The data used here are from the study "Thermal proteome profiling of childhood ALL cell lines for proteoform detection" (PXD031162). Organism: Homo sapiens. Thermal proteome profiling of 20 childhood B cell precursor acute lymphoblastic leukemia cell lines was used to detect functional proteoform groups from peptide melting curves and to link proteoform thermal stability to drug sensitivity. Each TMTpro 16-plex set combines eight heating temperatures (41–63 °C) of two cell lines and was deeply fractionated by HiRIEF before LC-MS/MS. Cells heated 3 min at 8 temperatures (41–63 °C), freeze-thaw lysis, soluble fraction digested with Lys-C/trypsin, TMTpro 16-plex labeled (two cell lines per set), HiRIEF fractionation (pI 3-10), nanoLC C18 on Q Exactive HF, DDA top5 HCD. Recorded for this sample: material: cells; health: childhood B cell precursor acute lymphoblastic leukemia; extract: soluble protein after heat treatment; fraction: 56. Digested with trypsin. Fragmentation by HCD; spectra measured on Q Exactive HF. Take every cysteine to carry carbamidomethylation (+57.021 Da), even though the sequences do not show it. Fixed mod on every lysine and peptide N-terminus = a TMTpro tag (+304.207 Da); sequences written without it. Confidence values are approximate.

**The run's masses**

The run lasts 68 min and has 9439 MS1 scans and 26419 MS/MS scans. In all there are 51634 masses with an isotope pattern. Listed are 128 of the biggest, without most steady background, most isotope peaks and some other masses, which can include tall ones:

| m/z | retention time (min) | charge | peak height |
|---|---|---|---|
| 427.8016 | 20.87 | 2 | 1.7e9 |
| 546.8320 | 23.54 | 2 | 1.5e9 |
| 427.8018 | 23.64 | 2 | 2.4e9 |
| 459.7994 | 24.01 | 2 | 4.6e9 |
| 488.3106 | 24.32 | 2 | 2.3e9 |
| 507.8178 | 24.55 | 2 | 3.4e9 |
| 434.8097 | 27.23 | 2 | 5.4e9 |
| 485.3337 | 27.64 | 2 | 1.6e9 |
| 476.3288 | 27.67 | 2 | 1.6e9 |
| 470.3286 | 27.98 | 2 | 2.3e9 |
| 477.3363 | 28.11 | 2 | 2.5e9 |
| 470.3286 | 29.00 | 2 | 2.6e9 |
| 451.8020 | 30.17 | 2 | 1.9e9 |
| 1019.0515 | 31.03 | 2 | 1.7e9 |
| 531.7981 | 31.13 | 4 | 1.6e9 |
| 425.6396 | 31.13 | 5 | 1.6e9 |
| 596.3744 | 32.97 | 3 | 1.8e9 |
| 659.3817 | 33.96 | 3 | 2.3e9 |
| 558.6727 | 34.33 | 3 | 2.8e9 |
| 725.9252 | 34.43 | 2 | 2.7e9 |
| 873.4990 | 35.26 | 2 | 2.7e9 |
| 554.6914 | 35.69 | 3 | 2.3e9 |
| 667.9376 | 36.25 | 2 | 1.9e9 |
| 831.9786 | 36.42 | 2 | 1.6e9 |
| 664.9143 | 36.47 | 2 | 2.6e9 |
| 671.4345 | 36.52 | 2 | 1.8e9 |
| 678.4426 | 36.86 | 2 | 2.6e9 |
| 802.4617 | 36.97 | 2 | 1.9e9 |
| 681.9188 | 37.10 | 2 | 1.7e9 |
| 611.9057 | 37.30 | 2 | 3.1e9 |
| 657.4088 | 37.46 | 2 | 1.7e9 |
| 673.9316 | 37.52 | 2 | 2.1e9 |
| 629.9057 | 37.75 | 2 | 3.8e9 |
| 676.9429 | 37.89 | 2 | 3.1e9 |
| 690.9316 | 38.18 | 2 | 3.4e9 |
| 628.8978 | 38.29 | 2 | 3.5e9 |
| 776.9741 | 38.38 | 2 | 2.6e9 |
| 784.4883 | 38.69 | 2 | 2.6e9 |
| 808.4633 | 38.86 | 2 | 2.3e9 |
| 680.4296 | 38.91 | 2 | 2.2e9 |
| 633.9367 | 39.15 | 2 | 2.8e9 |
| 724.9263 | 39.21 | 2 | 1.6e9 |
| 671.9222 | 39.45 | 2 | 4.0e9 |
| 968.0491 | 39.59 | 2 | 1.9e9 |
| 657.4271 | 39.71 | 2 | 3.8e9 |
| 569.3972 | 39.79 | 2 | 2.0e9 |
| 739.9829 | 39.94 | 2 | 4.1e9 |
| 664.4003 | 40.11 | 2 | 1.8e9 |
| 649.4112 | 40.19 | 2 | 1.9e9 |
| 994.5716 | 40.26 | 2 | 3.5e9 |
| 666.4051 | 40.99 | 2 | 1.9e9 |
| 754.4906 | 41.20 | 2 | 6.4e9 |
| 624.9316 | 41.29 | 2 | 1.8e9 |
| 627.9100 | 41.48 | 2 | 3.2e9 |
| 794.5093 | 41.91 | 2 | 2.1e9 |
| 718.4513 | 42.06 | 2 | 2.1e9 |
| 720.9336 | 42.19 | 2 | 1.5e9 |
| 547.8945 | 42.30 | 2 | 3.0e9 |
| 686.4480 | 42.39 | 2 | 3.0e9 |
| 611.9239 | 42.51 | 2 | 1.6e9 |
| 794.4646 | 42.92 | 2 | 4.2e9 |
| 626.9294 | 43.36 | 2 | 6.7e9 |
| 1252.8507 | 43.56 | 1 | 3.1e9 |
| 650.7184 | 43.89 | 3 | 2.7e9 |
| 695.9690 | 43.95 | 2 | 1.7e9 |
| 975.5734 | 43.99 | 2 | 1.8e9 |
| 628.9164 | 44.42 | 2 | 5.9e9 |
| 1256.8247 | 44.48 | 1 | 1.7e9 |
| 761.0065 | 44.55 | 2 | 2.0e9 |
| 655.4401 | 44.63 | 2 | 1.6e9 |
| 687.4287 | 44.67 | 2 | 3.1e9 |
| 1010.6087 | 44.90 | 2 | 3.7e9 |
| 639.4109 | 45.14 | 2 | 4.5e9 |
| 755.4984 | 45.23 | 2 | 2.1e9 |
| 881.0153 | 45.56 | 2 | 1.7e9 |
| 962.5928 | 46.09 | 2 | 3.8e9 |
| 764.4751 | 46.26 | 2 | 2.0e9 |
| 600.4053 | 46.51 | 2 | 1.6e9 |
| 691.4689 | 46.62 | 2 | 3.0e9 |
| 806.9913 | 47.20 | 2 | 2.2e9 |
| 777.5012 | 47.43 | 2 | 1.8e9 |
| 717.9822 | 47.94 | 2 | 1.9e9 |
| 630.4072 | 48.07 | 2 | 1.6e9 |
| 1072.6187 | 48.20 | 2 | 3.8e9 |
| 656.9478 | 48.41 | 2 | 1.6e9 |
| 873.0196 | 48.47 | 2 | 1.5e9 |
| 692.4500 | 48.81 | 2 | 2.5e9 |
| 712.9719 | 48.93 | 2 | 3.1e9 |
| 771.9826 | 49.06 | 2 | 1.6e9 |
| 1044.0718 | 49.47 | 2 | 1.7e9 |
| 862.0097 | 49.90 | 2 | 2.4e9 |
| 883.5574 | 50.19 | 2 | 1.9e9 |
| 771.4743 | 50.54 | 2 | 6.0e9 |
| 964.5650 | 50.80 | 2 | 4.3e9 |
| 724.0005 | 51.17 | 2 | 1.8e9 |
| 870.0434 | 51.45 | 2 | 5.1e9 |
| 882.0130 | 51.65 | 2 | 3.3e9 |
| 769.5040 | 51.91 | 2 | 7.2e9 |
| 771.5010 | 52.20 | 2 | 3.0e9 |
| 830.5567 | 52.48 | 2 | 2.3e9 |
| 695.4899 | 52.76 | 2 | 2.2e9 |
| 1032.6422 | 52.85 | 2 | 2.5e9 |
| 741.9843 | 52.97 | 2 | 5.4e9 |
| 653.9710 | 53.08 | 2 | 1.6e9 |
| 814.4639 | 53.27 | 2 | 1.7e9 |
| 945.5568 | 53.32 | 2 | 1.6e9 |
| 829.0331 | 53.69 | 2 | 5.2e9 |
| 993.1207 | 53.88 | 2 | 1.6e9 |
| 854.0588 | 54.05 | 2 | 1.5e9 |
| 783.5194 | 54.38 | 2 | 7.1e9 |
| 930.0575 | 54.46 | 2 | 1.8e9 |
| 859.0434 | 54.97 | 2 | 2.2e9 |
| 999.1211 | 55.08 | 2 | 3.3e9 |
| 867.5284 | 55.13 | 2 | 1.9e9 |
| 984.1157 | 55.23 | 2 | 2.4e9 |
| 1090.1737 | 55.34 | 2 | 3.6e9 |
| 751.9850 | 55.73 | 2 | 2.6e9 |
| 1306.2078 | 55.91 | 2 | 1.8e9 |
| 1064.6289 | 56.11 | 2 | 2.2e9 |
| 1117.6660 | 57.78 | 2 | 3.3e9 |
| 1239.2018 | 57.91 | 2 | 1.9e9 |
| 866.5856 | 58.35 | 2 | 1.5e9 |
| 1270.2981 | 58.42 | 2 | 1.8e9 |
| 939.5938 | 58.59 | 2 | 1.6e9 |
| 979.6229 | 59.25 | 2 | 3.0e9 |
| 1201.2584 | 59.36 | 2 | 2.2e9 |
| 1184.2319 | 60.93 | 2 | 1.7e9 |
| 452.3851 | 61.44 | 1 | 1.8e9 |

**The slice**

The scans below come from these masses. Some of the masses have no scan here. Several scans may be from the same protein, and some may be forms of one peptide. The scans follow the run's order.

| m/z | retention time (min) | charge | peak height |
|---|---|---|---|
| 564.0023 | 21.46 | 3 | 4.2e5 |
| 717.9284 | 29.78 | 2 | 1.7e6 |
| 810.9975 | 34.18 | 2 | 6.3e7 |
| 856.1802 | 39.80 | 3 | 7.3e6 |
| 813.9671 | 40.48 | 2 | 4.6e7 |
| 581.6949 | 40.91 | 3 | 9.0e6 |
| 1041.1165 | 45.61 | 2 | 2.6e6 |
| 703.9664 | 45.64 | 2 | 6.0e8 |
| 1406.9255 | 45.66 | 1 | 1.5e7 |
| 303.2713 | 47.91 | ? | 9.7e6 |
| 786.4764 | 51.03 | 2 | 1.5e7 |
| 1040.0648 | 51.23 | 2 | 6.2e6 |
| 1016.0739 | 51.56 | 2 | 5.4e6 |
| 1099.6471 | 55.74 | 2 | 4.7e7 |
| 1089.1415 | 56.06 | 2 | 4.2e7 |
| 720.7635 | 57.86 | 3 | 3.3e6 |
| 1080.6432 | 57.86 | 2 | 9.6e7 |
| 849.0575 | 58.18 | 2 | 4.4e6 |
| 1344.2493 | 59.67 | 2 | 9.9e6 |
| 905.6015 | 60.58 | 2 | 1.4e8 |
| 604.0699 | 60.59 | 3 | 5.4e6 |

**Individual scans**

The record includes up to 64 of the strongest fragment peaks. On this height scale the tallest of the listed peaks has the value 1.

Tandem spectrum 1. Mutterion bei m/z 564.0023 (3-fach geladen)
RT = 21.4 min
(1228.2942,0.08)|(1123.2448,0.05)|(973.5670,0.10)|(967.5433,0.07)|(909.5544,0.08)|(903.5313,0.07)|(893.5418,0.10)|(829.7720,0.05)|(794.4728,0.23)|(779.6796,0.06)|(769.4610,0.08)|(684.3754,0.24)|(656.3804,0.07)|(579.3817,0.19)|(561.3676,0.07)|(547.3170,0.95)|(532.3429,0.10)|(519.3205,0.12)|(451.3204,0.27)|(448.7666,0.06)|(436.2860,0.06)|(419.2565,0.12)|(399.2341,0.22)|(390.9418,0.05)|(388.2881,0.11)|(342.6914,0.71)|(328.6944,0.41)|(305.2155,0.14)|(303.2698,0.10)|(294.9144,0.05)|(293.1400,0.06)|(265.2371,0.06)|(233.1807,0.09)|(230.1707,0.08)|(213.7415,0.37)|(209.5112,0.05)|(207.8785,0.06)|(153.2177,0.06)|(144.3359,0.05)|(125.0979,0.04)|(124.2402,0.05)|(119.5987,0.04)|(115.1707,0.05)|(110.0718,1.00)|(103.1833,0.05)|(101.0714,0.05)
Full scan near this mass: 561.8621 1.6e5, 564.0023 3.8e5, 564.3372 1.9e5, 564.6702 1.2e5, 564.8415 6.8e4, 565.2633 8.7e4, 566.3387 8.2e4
Putative peptide: NQHLVSQQK
Match confidence: 99%
Protein: Nucleoprotein TPR (TPR, P12270)
Peak identities:
  110.0718 imm(H)
  547.3170 b2
  342.6914 b3^2+
  451.3204 y1
  684.3754 b3
  794.4728 y4
  399.2341 b4^2+
  579.3817 y2
  305.2155 intact tag
  519.3205 a2
  419.2565 b1
  893.5418 y5
  561.3676 y2-18
  656.3804 a3
  448.7666 b5^2+
  101.0714 imm(Q)

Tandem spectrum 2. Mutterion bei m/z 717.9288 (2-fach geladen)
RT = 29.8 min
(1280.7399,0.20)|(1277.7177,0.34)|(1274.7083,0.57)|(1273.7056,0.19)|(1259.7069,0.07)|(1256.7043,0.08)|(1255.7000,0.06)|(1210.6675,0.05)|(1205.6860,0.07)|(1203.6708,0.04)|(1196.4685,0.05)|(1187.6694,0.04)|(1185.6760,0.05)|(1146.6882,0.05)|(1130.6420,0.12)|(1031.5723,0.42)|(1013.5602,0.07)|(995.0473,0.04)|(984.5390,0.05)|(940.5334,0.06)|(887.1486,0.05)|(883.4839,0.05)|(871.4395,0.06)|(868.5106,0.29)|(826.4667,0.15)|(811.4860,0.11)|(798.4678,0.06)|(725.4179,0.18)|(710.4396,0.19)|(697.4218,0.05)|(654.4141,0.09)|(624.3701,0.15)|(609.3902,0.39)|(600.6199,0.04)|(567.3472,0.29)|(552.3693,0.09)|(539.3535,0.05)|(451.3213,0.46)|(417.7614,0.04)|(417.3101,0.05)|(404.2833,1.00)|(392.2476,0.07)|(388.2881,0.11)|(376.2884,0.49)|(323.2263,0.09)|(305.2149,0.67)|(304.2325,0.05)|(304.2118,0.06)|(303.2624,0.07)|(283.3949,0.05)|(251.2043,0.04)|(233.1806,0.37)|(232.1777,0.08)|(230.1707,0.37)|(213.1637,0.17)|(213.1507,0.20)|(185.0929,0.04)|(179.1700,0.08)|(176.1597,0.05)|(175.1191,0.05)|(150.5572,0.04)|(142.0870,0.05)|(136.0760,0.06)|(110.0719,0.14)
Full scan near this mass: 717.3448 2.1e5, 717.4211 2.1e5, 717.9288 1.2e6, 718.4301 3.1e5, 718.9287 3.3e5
Putative peptide: VYGTTGTK
Match confidence: 99%
Protein: Pre-mRNA 3'-end-processing factor FIP1 (FIP1L1, Q6UN15)
Peak identities:
  404.2833 b1
  305.2149 intact tag
  376.2884 a1
  451.3213 y1
  1031.5723 y7
  609.3902 y3
  567.3472 b2
  868.5106 y6
  710.4396 y4
  725.4179 b4
  826.4667 b5
  624.3701 b3
  811.4860 y5
  552.3693 y2
  1013.5602 y7-18
  798.4678 a5
  136.0760 imm(Y)
  883.4839 b6
  697.4218 a4
  539.3535 a2
  984.5390 b7

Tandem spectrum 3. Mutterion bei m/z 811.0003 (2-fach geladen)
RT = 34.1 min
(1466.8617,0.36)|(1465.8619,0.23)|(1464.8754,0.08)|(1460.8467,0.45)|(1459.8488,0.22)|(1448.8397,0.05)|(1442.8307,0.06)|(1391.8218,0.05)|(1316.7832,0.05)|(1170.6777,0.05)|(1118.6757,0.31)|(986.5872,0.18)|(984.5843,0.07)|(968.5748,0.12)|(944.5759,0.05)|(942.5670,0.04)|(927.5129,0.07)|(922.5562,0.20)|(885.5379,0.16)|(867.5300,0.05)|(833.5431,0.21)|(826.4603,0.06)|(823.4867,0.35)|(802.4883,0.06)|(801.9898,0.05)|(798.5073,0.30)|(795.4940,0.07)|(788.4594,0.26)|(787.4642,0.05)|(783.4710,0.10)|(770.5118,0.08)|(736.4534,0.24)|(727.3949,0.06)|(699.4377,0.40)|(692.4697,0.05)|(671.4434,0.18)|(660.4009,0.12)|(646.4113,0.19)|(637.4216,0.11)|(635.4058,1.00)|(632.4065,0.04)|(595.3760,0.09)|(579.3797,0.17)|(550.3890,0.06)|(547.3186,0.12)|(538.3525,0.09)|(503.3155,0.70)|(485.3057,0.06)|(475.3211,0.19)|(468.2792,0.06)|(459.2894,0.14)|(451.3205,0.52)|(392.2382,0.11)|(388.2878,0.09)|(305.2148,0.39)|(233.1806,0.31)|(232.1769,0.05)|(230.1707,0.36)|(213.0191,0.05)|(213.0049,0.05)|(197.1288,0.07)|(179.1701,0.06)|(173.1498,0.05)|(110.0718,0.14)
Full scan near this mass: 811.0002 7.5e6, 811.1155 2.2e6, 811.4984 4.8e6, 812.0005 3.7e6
Putative peptide: PTPVVSTPSK
Match confidence: 90%
Protein: Nucleoprotein TPR (TPR, P12270)
Peak identities:
  635.4058 y3
  503.3155 b2
  451.3205 y1
  699.4377 b4
  305.2148 intact tag
  823.4867 y5
  1118.6757 y8
  798.5073 b5
  736.4534 y4
  922.5562 y6
  475.3211 a2
  671.4434 a4
  986.5872 b7
  885.5379 b6
  968.5748 b7-18
  538.3525 y2
  770.5118 a5
  197.1288 internal PV
  485.3057 b2-18
  802.4883 precursor-17^2+
  867.5300 b6-18
  1170.6777 b9
  801.9898 precursor-18^2+

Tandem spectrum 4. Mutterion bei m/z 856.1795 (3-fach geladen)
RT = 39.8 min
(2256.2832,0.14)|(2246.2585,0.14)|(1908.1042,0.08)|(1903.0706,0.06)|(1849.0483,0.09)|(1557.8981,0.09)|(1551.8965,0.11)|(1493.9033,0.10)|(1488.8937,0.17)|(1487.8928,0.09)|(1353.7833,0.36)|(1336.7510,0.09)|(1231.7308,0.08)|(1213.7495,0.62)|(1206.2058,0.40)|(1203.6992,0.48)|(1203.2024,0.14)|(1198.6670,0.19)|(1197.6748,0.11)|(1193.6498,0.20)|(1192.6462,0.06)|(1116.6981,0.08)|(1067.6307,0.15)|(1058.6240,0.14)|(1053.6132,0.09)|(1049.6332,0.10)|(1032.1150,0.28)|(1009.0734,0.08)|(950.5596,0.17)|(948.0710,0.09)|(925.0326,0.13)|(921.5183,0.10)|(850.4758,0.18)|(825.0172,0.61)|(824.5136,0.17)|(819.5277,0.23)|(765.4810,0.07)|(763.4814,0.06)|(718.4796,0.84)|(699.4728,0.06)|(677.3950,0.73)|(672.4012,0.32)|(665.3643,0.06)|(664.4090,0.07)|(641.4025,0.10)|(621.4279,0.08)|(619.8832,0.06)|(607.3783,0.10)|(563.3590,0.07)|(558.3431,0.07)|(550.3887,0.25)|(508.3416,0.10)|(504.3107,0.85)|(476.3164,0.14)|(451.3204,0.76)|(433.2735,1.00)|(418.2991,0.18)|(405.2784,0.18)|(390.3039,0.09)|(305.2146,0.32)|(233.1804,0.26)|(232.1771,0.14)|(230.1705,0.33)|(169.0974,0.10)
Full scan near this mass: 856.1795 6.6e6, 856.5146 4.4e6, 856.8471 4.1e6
Putative peptide: QAPAPTVIRDPPSITPAVK
Match confidence: 98%
Protein: Chromatin assembly factor 1 subunit B (CHAF1B, Q13112)
Peak identities:
  433.2735 b1
  504.3107 b2
  718.4796 y4
  451.3204 y1
  677.3950 b10^2+
  1213.7495 y9
  1353.7833 b10
  672.4012 b4
  305.2146 intact tag
  1032.1150 y17^2+
  550.3887 y2
  819.5277 y5
  405.2784 a1
  1067.6307 y18^2+
  476.3164 a2
  925.0326 b15^2+
  607.3783 y9^2+
  169.0974 internal AP
  948.0710 y15^2+
  1336.7510 b10-17
  1849.0483 b15
  621.4279 y3
  1009.0734 b17^2+
  1116.6981 y8
  619.8832 b9^2+

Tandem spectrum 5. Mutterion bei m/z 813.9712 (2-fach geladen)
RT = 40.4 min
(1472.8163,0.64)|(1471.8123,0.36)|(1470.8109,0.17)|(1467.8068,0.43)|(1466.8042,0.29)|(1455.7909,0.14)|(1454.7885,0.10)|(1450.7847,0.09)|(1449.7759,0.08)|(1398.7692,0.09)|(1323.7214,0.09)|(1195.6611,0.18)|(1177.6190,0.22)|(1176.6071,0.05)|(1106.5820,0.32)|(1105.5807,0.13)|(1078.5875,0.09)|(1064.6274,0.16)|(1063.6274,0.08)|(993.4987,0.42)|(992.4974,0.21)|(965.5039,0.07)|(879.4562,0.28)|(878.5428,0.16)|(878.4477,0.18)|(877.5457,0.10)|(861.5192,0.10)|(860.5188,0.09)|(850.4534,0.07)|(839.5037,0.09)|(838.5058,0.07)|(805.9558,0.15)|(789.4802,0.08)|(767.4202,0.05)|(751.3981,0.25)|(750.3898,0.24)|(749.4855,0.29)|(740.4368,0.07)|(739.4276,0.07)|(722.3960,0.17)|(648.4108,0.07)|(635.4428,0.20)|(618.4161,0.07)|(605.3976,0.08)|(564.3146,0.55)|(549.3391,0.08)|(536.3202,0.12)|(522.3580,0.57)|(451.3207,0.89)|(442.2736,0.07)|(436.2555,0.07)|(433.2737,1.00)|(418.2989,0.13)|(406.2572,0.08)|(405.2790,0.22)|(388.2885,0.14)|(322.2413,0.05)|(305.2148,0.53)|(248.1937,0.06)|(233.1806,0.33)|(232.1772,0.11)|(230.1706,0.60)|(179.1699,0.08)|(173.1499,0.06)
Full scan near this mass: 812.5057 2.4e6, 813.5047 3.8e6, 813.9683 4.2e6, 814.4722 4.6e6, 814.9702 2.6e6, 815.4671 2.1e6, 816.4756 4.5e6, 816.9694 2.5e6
Putative peptide: QMWQNLAK
Match confidence: 99%
Protein: Marginal zone B- and B1-cell-specific protein (MZB1, Q8WU39)
Peak identities:
  433.2737 b1
  451.3207 y1
  522.3580 y2
  564.3146 b2
  305.2148 intact tag
  749.4855 y4
  750.3898 b3
  405.2790 a1
  992.4974 b5
  635.4428 y3
  878.4477 b4
  722.3960 a3
  1105.5807 b6
  536.3202 a2
  877.5457 y5
  861.5192 y5-17 M+1
  860.5188 y5-17
  1063.6274 y6
  618.4161 y3-17
  850.4534 a4
  1176.6071 b7

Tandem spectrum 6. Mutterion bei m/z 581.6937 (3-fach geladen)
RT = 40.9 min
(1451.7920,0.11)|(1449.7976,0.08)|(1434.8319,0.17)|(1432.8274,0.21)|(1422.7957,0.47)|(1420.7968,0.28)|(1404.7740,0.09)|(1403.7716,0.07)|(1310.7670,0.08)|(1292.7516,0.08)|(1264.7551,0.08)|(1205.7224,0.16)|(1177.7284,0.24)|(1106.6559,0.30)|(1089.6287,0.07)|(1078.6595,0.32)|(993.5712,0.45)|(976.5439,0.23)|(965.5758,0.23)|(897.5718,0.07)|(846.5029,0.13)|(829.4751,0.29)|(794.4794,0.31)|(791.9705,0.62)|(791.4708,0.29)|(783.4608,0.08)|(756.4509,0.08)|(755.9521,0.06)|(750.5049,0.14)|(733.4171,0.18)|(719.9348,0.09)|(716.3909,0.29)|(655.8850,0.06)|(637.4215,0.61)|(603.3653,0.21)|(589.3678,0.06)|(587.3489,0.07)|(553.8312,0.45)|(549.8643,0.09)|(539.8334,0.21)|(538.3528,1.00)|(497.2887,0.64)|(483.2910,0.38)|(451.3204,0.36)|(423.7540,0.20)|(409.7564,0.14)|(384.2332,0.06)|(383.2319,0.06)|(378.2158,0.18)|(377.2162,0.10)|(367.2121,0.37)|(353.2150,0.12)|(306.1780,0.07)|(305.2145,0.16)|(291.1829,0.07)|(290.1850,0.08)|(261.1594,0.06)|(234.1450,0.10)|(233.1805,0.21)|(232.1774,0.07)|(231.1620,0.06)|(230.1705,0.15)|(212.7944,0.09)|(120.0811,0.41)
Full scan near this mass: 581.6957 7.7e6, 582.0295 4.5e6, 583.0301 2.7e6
Putative peptide: no reliable match

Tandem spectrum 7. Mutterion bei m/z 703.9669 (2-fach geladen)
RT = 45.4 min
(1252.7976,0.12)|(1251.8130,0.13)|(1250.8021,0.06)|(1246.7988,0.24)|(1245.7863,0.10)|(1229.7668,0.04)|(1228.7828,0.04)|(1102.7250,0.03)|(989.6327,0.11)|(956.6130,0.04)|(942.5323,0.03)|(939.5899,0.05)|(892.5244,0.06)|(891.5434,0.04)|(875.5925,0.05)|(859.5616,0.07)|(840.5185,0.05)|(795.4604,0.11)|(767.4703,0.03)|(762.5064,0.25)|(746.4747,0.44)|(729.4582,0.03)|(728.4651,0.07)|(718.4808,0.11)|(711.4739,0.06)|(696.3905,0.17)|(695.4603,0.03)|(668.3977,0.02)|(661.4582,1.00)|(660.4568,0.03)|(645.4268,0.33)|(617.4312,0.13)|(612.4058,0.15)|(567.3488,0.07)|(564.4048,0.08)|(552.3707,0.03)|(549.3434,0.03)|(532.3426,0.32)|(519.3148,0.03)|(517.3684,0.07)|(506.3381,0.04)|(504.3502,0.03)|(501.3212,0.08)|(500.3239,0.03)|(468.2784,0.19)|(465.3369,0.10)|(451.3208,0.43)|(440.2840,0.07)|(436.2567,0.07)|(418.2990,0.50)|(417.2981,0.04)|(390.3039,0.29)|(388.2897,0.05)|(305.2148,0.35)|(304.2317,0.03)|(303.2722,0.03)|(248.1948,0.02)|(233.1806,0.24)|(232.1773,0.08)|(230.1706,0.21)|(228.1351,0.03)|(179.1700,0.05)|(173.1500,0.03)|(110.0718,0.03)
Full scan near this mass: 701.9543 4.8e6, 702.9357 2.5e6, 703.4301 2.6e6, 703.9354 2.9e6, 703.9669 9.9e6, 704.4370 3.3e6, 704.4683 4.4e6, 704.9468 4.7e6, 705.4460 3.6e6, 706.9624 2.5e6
Putative peptide: INLTPLK
Match confidence: 99%
Protein: Chromatin assembly factor 1 subunit B (CHAF1B, Q13112)
Peak identities:
  661.4582 y3
  418.2990 b1
  746.4747 b4
  451.3208 y1
  305.2148 intact tag
  645.4268 b3
  532.3426 b2
  390.3039 a1
  762.5064 y4
  617.4312 a3
  989.6327 y6
  718.4808 a4
  564.4048 y2
  728.4651 b4-18
  939.5899 b6-17
  875.5925 y5
  956.6130 b6
  504.3502 a2
  228.1351 internal NL

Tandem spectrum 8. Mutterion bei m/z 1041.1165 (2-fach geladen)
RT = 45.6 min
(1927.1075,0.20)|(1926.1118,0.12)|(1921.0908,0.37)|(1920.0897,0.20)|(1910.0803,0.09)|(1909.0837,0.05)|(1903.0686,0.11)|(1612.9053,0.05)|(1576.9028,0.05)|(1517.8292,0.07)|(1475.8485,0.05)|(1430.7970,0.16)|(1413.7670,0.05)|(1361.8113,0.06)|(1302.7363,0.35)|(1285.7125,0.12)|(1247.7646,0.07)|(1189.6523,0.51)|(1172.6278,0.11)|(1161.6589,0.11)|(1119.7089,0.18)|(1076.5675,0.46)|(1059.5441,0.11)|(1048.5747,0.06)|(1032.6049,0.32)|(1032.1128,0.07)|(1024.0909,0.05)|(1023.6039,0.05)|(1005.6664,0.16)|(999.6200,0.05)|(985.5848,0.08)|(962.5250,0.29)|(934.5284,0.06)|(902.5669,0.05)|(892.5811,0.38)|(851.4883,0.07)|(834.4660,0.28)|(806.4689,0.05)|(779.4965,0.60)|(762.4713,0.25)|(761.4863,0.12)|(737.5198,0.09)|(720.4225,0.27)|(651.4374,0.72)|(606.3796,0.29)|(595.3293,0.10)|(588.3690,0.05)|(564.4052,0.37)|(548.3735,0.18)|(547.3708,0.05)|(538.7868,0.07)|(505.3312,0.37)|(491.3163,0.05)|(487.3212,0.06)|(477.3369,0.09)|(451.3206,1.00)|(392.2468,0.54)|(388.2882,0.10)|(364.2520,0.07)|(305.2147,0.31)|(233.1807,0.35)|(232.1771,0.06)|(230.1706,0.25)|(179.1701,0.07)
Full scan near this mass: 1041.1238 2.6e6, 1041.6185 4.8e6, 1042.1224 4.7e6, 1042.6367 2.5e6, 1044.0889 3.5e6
Putative peptide: SLTNNQNLIQSLK
Match confidence: 99%
Protein: Nucleoprotein TPR (TPR, P12270)
Peak identities:
  451.3206 y1
  651.4374 y3
  779.4965 y4
  392.2468 b1
  1189.6523 b8
  1076.5675 b7
  892.5811 y5
  564.4052 y2
  505.3312 b2
  1302.7363 b9
  1032.6049 precursor-17^2+
  305.2147 intact tag
  962.5250 b6
  606.3796 b3
  834.4660 b5
  720.4225 b4
  762.4713 y4-17
  1119.7089 y7
  1430.7970 b10
  1005.6664 y6
  761.4863 y4-18
  1285.7125 b9-17
  1172.6278 b8-17
  1161.6589 a8
  1059.5441 b7-17
  477.3369 a2
  364.2520 a1
  1517.8292 b11
  1032.1128 precursor-18^2+
  1247.7646 y8
  487.3212 b2-18
  1048.5747 a7
  1361.8113 y9
  934.5284 a6
  588.3690 b3-18
  1576.9028 y11
  1413.7670 b10-17
  1475.8485 y10
  1612.9053 b12-18
  806.4689 a5

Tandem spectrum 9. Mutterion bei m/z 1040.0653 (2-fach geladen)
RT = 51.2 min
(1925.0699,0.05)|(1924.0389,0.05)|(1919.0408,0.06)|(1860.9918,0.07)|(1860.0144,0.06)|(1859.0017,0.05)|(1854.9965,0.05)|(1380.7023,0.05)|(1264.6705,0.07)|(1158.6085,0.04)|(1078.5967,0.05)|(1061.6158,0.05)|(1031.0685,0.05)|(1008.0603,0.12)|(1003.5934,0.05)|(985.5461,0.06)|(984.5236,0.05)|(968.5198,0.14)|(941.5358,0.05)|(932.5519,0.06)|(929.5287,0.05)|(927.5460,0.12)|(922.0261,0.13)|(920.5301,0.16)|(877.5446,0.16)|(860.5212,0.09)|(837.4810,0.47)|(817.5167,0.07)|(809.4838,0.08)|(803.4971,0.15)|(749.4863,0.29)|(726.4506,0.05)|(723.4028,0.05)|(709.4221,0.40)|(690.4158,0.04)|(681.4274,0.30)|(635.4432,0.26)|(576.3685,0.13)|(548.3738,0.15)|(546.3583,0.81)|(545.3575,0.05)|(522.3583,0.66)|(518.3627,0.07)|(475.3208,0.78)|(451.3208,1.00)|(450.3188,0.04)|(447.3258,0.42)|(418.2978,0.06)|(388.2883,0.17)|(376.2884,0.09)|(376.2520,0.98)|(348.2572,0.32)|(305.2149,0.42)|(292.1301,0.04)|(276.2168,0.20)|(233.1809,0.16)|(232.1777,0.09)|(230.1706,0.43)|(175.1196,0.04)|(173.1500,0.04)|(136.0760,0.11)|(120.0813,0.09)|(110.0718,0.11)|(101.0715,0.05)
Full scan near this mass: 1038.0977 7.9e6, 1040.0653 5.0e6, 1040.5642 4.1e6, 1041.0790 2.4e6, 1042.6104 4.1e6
Relative to scan 5, the neutral mass is about 452.19 Da heavier. The peaks in common include scan 5's y1, y2, y3, y4 and y5.
Putative peptide: AVAYQM[+15.9949]W[+31.9898]QNLAK
Match confidence: 90%
Protein: Marginal zone B- and B1-cell-specific protein (MZB1, Q8WU39)
Peak identities:
  451.3208 y1
  376.2520 b1
  546.3583 b3
  475.3208 b2
  522.3583 y2
  837.4810 b5
  305.2149 intact tag
  447.3258 a2
  709.4221 b4
  348.2572 a1
  681.4274 a4
  749.4863 y4
  635.4432 y3
  877.5446 y5
  1008.0603 precursor-64^2+
  136.0760 imm(Y)
  860.5212 y5-17
  809.4838 a5
  518.3627 a3
  984.5236 b6
  101.0715 imm(Q)
  1031.0685 precursor-18^2+
  1078.5967 y6-17
  292.1301 internal YQ

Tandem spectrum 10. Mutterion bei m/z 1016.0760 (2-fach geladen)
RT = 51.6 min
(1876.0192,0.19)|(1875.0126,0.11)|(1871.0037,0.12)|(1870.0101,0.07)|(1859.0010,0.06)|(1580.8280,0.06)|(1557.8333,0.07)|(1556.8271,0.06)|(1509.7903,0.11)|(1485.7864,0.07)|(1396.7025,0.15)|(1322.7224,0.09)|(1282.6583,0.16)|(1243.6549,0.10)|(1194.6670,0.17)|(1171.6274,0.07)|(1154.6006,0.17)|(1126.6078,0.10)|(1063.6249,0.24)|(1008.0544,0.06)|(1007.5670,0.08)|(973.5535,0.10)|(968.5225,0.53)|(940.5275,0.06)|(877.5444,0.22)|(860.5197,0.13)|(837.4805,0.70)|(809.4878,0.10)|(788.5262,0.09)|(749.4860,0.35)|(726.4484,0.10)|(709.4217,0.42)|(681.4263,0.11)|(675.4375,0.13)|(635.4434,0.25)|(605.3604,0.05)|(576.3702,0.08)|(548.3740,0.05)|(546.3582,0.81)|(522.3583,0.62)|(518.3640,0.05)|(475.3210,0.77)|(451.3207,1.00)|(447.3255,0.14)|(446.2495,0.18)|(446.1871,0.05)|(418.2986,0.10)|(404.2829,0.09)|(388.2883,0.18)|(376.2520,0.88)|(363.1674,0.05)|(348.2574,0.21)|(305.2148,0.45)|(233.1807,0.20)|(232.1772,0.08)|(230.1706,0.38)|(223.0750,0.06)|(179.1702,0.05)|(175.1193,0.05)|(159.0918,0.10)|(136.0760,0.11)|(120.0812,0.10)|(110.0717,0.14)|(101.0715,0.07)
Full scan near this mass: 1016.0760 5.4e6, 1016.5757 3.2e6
Against scan 5, the neutral mass is about 404.21 Da heavier. Recurring here: that scan's y1, y2, y3, y4, y5 and y6. Shifted by that mass: that scan's b1 to 837.4805 (b5 here), b2 to 968.5225 (b6 here), b3 to 1154.6006 (b7 here), b4 to 1282.6583 (b8 here), b5 to 1396.7025 (b9 here).
Putative peptide: AVAYQMWQNLAK
Match confidence: 99%
Protein: Marginal zone B- and B1-cell-specific protein (MZB1, Q8WU39)
Peak identities:
  451.3207 y1
  376.2520 b1
  546.3582 b3
  475.3210 b2
  837.4805 b5
  522.3583 y2
  968.5225 b6
  305.2148 intact tag
  709.4217 b4
  749.4860 y4
  635.4434 y3
  1063.6249 y6
  877.5444 y5
  348.2574 a1
  1194.6670 y7
  1154.6006 b7
  1282.6583 b8
  1396.7025 b9
  447.3255 a2
  860.5197 y5-17
  681.4263 a4
  1509.7903 b10
  136.0760 imm(Y)
  159.0918 imm(W)
  809.4878 a5
  1126.6078 a7
  1322.7224 y8
  1007.5670 precursor-17^2+
  101.0715 imm(Q)
  1485.7864 y9
  1557.8333 y10 M+1
  1580.8280 b11
  940.5275 a6
  1556.8271 y10
  518.3640 a3
  446.1871 internal QMW
  363.1674 internal AYQ

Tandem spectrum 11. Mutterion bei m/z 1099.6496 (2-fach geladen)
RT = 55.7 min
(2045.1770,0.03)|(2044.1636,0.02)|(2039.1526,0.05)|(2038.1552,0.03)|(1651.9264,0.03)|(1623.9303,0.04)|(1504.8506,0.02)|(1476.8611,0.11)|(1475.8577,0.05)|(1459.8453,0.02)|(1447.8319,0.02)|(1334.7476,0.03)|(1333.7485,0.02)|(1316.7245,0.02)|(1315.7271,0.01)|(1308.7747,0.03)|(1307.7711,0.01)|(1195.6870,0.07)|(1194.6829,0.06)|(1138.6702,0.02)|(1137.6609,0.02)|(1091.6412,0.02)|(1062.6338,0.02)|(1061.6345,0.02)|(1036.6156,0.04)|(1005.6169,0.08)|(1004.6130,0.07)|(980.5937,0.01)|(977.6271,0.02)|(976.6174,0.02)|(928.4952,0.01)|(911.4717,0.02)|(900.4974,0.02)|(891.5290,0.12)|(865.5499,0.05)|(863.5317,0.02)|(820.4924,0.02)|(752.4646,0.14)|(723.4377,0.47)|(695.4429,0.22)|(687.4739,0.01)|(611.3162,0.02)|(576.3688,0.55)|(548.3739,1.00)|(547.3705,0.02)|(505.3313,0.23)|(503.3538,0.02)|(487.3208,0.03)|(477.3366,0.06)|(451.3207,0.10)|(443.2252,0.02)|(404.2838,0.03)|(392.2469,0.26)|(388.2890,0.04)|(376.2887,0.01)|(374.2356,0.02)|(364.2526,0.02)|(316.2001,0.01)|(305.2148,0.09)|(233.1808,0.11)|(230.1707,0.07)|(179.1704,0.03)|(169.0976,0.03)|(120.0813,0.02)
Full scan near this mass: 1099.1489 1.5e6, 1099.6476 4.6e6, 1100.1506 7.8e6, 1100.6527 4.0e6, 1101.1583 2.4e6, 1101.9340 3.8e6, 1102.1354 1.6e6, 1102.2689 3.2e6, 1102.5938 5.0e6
Putative peptide: SIAFPAIGTGNLGFPK
Match confidence: 99%
Protein: Protein mono-ADP-ribosyltransferase PARP14 (PARP14, Q460N5)
Peak identities:
  548.3739 y2
  576.3688 b3
  723.4377 b4
  392.2469 b1
  505.3313 b2
  695.4429 y3
  752.4646 y4
  891.5290 b6
  451.3207 y1
  305.2148 intact tag
  1005.6169 b7 M+1
  1004.6130 b7
  1195.6870 y9 M+1
  477.3366 a2
  1194.6829 y9
  865.5499 y5
  1475.8577 y12
  1036.6156 y7
  487.3208 b2-18
  169.0976 internal PA
  364.2526 a1
  1062.6338 b8 M+1
  977.6271 a7 M+1
  863.5317 a6
  1138.6702 y8 M+1
  976.6174 a7
  820.4924 b5
  1061.6345 b8
  1316.7245 b11-17
  120.0813 imm(F)
  1333.7485 b11
  1137.6609 y8
  1307.7711 y10
  1315.7271 b11-18

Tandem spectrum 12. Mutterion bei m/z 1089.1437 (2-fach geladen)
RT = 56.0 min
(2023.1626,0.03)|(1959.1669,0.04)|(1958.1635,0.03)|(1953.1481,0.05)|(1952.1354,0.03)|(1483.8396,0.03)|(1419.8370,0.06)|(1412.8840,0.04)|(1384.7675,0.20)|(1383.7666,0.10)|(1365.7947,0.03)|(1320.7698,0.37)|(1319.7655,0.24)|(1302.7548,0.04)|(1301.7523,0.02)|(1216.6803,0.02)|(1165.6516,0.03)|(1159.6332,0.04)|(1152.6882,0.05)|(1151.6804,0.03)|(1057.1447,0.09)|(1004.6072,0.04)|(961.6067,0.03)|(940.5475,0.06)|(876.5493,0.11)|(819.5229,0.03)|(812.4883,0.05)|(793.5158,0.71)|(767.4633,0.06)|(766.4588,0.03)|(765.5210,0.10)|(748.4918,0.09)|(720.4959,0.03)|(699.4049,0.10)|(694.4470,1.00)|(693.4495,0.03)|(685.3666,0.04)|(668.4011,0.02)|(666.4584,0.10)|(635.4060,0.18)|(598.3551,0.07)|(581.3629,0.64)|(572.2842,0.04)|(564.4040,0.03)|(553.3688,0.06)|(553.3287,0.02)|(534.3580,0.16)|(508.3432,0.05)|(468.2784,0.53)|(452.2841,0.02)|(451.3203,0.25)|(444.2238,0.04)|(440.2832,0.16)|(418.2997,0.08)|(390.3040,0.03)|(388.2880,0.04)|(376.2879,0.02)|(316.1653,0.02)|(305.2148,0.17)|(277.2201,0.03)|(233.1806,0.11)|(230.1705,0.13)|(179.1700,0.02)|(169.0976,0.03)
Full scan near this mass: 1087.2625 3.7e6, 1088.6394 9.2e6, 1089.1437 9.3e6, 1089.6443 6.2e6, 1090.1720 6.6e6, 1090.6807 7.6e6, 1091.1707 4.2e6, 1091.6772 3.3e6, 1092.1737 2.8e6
Putative peptide: YLLVPAFQGALTM[+15.9949]K isolated at M+1
Match confidence: 98%
Protein: Immunoglobulin-binding protein 1 (IGBP1, P78318)
Peak identities:
  694.4470 b3
  793.5158 b4
  581.3629 b2
  468.2784 b1
  1320.7698 y10-64 M+1
  451.3203 y1
  1319.7655 y10-64
  1384.7675 y10 M+1
  635.4060 y3-64
  305.2148 intact tag
  440.2832 a1
  534.3580 y2-64
  876.5493 y6-64
  765.5210 a4
  699.4049 y3
  1383.7666 y10
  666.4584 a3
  748.4918 y4-64
  598.3551 y2
  940.5475 y6
  553.3688 a2
  812.4883 y4
  1152.6882 y8-64 M+1
  444.2238 internal PAFQ
  572.2842 internal PAFQGA
  1004.6072 y7-64
  961.6067 b6
  1151.6804 y8-64
  169.0976 internal PA
  819.5229 y5-64
  316.1653 internal PAF

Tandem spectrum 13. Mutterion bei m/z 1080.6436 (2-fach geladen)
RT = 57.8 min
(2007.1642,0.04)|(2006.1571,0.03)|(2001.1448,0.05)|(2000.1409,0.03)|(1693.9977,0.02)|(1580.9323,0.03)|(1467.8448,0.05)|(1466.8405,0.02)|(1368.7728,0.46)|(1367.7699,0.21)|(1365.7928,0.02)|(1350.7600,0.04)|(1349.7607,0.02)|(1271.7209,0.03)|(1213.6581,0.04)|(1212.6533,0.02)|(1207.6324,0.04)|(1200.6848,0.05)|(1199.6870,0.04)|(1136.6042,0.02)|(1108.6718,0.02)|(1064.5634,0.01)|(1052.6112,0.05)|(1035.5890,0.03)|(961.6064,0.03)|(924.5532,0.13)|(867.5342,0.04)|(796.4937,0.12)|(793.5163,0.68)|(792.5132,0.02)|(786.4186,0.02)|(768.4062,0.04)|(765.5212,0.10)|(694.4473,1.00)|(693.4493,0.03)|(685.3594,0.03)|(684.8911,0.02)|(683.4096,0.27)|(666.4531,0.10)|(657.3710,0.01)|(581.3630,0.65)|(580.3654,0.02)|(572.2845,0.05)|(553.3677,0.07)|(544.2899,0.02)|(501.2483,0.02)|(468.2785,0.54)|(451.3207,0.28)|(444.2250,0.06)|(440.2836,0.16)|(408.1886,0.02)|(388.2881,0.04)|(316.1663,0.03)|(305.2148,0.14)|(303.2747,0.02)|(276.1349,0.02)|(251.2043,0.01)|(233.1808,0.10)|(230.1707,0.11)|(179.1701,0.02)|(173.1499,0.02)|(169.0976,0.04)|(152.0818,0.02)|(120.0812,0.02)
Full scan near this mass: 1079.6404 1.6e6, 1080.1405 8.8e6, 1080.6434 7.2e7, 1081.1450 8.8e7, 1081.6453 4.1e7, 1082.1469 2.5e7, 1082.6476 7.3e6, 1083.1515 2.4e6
Putative peptide: YLLVPAFQGALTMK
Match confidence: 99%
Protein: Immunoglobulin-binding protein 1 (IGBP1, P78318)
Peak identities:
  694.4473 b3
  793.5163 b4
  581.3630 b2
  468.2785 b1
  451.3207 y1
  683.4096 y3
  1367.7699 y10
  440.2836 a1
  305.2148 intact tag
  924.5532 y6
  796.4937 y4
  765.5212 a4
  666.4531 a3
  553.3677 a2
  444.2250 internal PAFQ
  1200.6848 y8 M+1
  1052.6112 y7
  572.2845 internal PAFQGA
  169.0976 internal PA
  867.5342 y5
  1199.6870 y8
  961.6064 b6
  316.1663 internal PAF
  1035.5890 y7-17
  1349.7607 y10-18
  1466.8405 y11
  276.1349 internal FQ
  501.2483 internal PAFQG
  120.0812 imm(F)
  1108.6718 b7

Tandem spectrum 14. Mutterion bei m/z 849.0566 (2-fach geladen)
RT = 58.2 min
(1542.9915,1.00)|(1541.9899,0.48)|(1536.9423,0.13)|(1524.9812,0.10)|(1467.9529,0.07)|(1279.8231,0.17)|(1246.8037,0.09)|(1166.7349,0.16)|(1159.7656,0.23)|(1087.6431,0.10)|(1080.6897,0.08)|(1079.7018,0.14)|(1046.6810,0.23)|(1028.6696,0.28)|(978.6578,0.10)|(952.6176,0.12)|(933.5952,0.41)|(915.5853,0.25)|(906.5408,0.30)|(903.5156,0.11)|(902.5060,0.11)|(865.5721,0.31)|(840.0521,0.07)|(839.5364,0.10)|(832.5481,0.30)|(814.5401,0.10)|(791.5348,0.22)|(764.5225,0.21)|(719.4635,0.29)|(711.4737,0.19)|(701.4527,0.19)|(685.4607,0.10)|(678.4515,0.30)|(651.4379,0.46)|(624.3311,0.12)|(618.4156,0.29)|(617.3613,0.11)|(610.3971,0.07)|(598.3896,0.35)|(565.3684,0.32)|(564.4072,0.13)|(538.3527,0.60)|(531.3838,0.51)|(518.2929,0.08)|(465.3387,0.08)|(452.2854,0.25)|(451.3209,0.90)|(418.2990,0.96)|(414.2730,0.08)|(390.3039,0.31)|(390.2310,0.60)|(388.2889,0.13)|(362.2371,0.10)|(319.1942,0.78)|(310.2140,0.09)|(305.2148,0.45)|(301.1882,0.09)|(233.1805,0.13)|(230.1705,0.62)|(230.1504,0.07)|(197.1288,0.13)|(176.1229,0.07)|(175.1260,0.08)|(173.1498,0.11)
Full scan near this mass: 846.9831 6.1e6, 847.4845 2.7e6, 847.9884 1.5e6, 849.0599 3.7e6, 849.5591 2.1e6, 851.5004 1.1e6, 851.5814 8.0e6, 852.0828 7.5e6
Putative peptide: LLSTLTLLSK
Match confidence: 99%
Protein: Glucosamine 6-phosphate N-acetyltransferase (GNPNAT1, Q96EK6)
Peak identities:
  418.2990 b1
  451.3209 y1
  538.3527 y2
  531.3838 b2
  651.4379 y3
  305.2148 intact tag
  933.5952 b6
  865.5721 y5
  390.3039 a1
  832.5481 b5
  719.4635 b4
  618.4156 b3
  1028.6696 b7-18
  915.5853 b6-18
  1159.7656 b8
  1046.6810 b7
  764.5225 y4
  701.4527 b4-18
  1279.8231 y9
  1166.7349 y8
  1079.7018 y7
  814.5401 b5-18
  978.6578 y6
  1246.8037 b9
  840.0521 precursor-18^2+

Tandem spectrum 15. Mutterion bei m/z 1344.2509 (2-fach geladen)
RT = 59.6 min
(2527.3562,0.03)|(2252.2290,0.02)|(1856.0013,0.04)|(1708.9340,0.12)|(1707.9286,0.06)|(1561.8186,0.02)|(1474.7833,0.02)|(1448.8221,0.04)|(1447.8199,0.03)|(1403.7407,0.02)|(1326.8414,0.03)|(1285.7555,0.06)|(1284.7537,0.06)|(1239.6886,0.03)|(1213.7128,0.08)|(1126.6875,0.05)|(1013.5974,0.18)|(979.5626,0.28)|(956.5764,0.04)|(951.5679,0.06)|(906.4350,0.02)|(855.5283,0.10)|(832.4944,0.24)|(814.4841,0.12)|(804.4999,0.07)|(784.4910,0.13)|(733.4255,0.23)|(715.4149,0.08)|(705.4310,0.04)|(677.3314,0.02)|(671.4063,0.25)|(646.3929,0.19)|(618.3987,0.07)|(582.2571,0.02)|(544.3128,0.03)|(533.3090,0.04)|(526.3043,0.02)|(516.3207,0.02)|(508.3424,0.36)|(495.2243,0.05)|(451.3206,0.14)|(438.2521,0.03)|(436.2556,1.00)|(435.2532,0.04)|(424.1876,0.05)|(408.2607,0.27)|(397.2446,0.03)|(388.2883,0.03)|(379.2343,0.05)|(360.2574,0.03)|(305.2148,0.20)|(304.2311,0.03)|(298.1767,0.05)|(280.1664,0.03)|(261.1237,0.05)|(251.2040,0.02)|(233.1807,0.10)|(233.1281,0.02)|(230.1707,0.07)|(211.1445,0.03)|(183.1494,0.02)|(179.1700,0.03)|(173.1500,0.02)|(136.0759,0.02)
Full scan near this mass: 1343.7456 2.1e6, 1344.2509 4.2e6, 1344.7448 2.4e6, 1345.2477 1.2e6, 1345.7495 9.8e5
Putative peptide: MPLSVFPYYASLGTALYGK isolated at M+1
Match confidence: 99%
Protein: Protein mono-ADP-ribosyltransferase PARP14 (PARP14, Q460N5)
Peak identities:
  436.2556 b1
  508.3424 y2
  979.5626 b6
  408.2607 a1
  671.4063 y3
  832.4944 b5
  733.4255 b4
  305.2148 intact tag
  646.3929 b3
  1013.5974 y7
  451.3206 y1
  784.4910 y4
  814.4841 b5-18
  1708.9340 y13 M+1
  855.5283 y5
  1213.7128 y9
  715.4149 b4-18
  804.4999 a5
  618.3987 a3
  1285.7555 y10 M+1
  1284.7537 y10
  1707.9286 y13
  951.5679 a6
  1126.6875 y8
  261.1237 internal PY
  495.2243 internal PYYA
  298.1767 internal PLS
  424.1876 internal PYY
  956.5764 y6
  533.3090 b2
  1448.8221 y11 M+1
  705.4310 a4
  280.1664 internal PLS-18
  1239.6886 b8
  1447.8199 y11
  397.2446 internal PLSV
  544.3128 internal PLSVF
  211.1445 internal PL
  183.1494 internal PL-28
  233.1281 internal PY-28
  582.2571 internal PYYAS
  136.0759 imm(Y)

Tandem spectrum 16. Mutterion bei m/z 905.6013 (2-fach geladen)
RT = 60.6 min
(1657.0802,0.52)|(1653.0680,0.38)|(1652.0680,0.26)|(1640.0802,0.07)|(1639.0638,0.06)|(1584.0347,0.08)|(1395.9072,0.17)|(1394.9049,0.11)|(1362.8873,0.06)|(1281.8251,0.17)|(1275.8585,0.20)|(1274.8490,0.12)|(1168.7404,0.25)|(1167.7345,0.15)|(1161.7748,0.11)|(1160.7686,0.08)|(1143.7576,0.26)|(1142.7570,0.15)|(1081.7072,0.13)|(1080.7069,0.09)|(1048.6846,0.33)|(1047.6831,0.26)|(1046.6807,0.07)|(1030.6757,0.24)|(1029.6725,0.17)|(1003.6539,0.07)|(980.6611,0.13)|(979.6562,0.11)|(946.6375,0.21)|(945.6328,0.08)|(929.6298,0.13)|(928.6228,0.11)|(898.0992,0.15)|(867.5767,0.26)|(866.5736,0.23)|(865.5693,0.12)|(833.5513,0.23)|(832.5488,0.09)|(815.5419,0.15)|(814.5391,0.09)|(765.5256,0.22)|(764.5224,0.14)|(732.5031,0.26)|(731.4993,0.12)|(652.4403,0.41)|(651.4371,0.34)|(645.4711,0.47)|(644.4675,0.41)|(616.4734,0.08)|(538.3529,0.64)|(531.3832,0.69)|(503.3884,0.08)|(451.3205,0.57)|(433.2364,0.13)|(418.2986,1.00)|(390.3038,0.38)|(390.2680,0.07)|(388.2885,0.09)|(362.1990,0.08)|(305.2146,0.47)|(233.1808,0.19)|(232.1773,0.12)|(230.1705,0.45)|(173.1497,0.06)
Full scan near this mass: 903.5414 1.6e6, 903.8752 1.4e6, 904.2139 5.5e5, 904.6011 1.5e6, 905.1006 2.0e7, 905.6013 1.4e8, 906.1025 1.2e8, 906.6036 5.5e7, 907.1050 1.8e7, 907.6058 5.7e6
Relative to scan 14, the neutral mass is about 113.09 Da heavier. Recurring here: scan 14's b1, b2, y1, y2, y3, y4 and y5. Shifted by that mass: that scan's b3 to 731.4993 (b4 here), b4 to 832.5488 (b5 here), b5 to 945.6328 (b6 here), b6 to 1046.6807 (b7 here).
Putative peptide: LLLSTLTLLSK
Match confidence: 99%
Protein: Glucosamine 6-phosphate N-acetyltransferase (GNPNAT1, Q96EK6)
Peak identities:
  418.2986 b1
  531.3832 b2
  538.3529 y2
  451.3205 y1
  305.2146 intact tag
  644.4675 b3
  390.3038 a1
  651.4371 y3
  764.5224 y4
  865.5693 y5
  731.4993 b4
  814.5391 b5-18
  832.5488 b5
  503.3884 a2
  945.6328 b6
  616.4734 a3
  1046.6807 b7

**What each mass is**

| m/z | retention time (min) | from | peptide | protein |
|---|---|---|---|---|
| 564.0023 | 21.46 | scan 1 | NQHLVSQQK | TPR |
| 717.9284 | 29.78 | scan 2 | VYGTTGTK | FIP1L1 |
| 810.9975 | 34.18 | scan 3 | PTPVVSTPSK | TPR |
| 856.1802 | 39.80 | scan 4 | QAPAPTVIRDPPSITPAVK | CHAF1B |
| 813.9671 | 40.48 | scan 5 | QMWQNLAK | MZB1 |
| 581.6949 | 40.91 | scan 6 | unlabelled | - |
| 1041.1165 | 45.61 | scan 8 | SLTNNQNLIQSLK | TPR |
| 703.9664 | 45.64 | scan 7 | INLTPLK | CHAF1B |
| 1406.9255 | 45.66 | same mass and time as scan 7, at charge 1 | INLTPLK | CHAF1B |
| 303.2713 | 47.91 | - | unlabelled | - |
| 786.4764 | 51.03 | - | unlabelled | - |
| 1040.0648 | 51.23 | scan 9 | AVAYQM[+15.9949]W[+31.9898]QNLAK | MZB1 |
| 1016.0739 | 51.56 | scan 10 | AVAYQMWQNLAK | MZB1 |
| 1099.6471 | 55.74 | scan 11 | SIAFPAIGTGNLGFPK | PARP14 |
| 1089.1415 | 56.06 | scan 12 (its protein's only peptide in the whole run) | YLLVPAFQGALTM[+15.9949]K isolated at M+1 | IGBP1 (rests on one peptide) |
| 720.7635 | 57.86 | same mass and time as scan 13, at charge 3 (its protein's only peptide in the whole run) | YLLVPAFQGALTMK | IGBP1 (rests on one peptide) |
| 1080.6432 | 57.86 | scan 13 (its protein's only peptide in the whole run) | YLLVPAFQGALTMK | IGBP1 (rests on one peptide) |
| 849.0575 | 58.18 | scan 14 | LLSTLTLLSK | GNPNAT1 |
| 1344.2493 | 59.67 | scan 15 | MPLSVFPYYASLGTALYGK isolated at M+1 | PARP14 |
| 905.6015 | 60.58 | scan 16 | LLLSTLTLLSK | GNPNAT1 |
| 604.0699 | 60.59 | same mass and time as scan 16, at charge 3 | LLLSTLTLLSK | GNPNAT1 |

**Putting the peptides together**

- Scans 1, 3 and 8: 3 peptides of Nucleoprotein TPR (TPR, P12270). These scans cover residues 1339-1347, 1388-1400 and 1671-1680 of its 2363 residues.
- Scans 4 and 7: 2 peptides of Chromatin assembly factor 1 subunit B (CHAF1B, Q13112). These scans cover residues 439-457 and 500-506 of its 559 residues.
- Scans 5, 9 and 10: 2 peptides of Marginal zone B- and B1-cell-specific protein (MZB1, Q8WU39). These scans cover residues 55-66 of its 189 residues.
- Scans 11 and 15: 2 peptides of Protein mono-ADP-ribosyltransferase PARP14 (PARP14, Q460N5). These scans cover residues 293-311 and 1126-1141 of its 1801 residues.
- Scans 14 and 16: 2 peptides of Glucosamine 6-phosphate N-acetyltransferase (GNPNAT1, Q96EK6). These scans cover residues 136-146 of its 184 residues.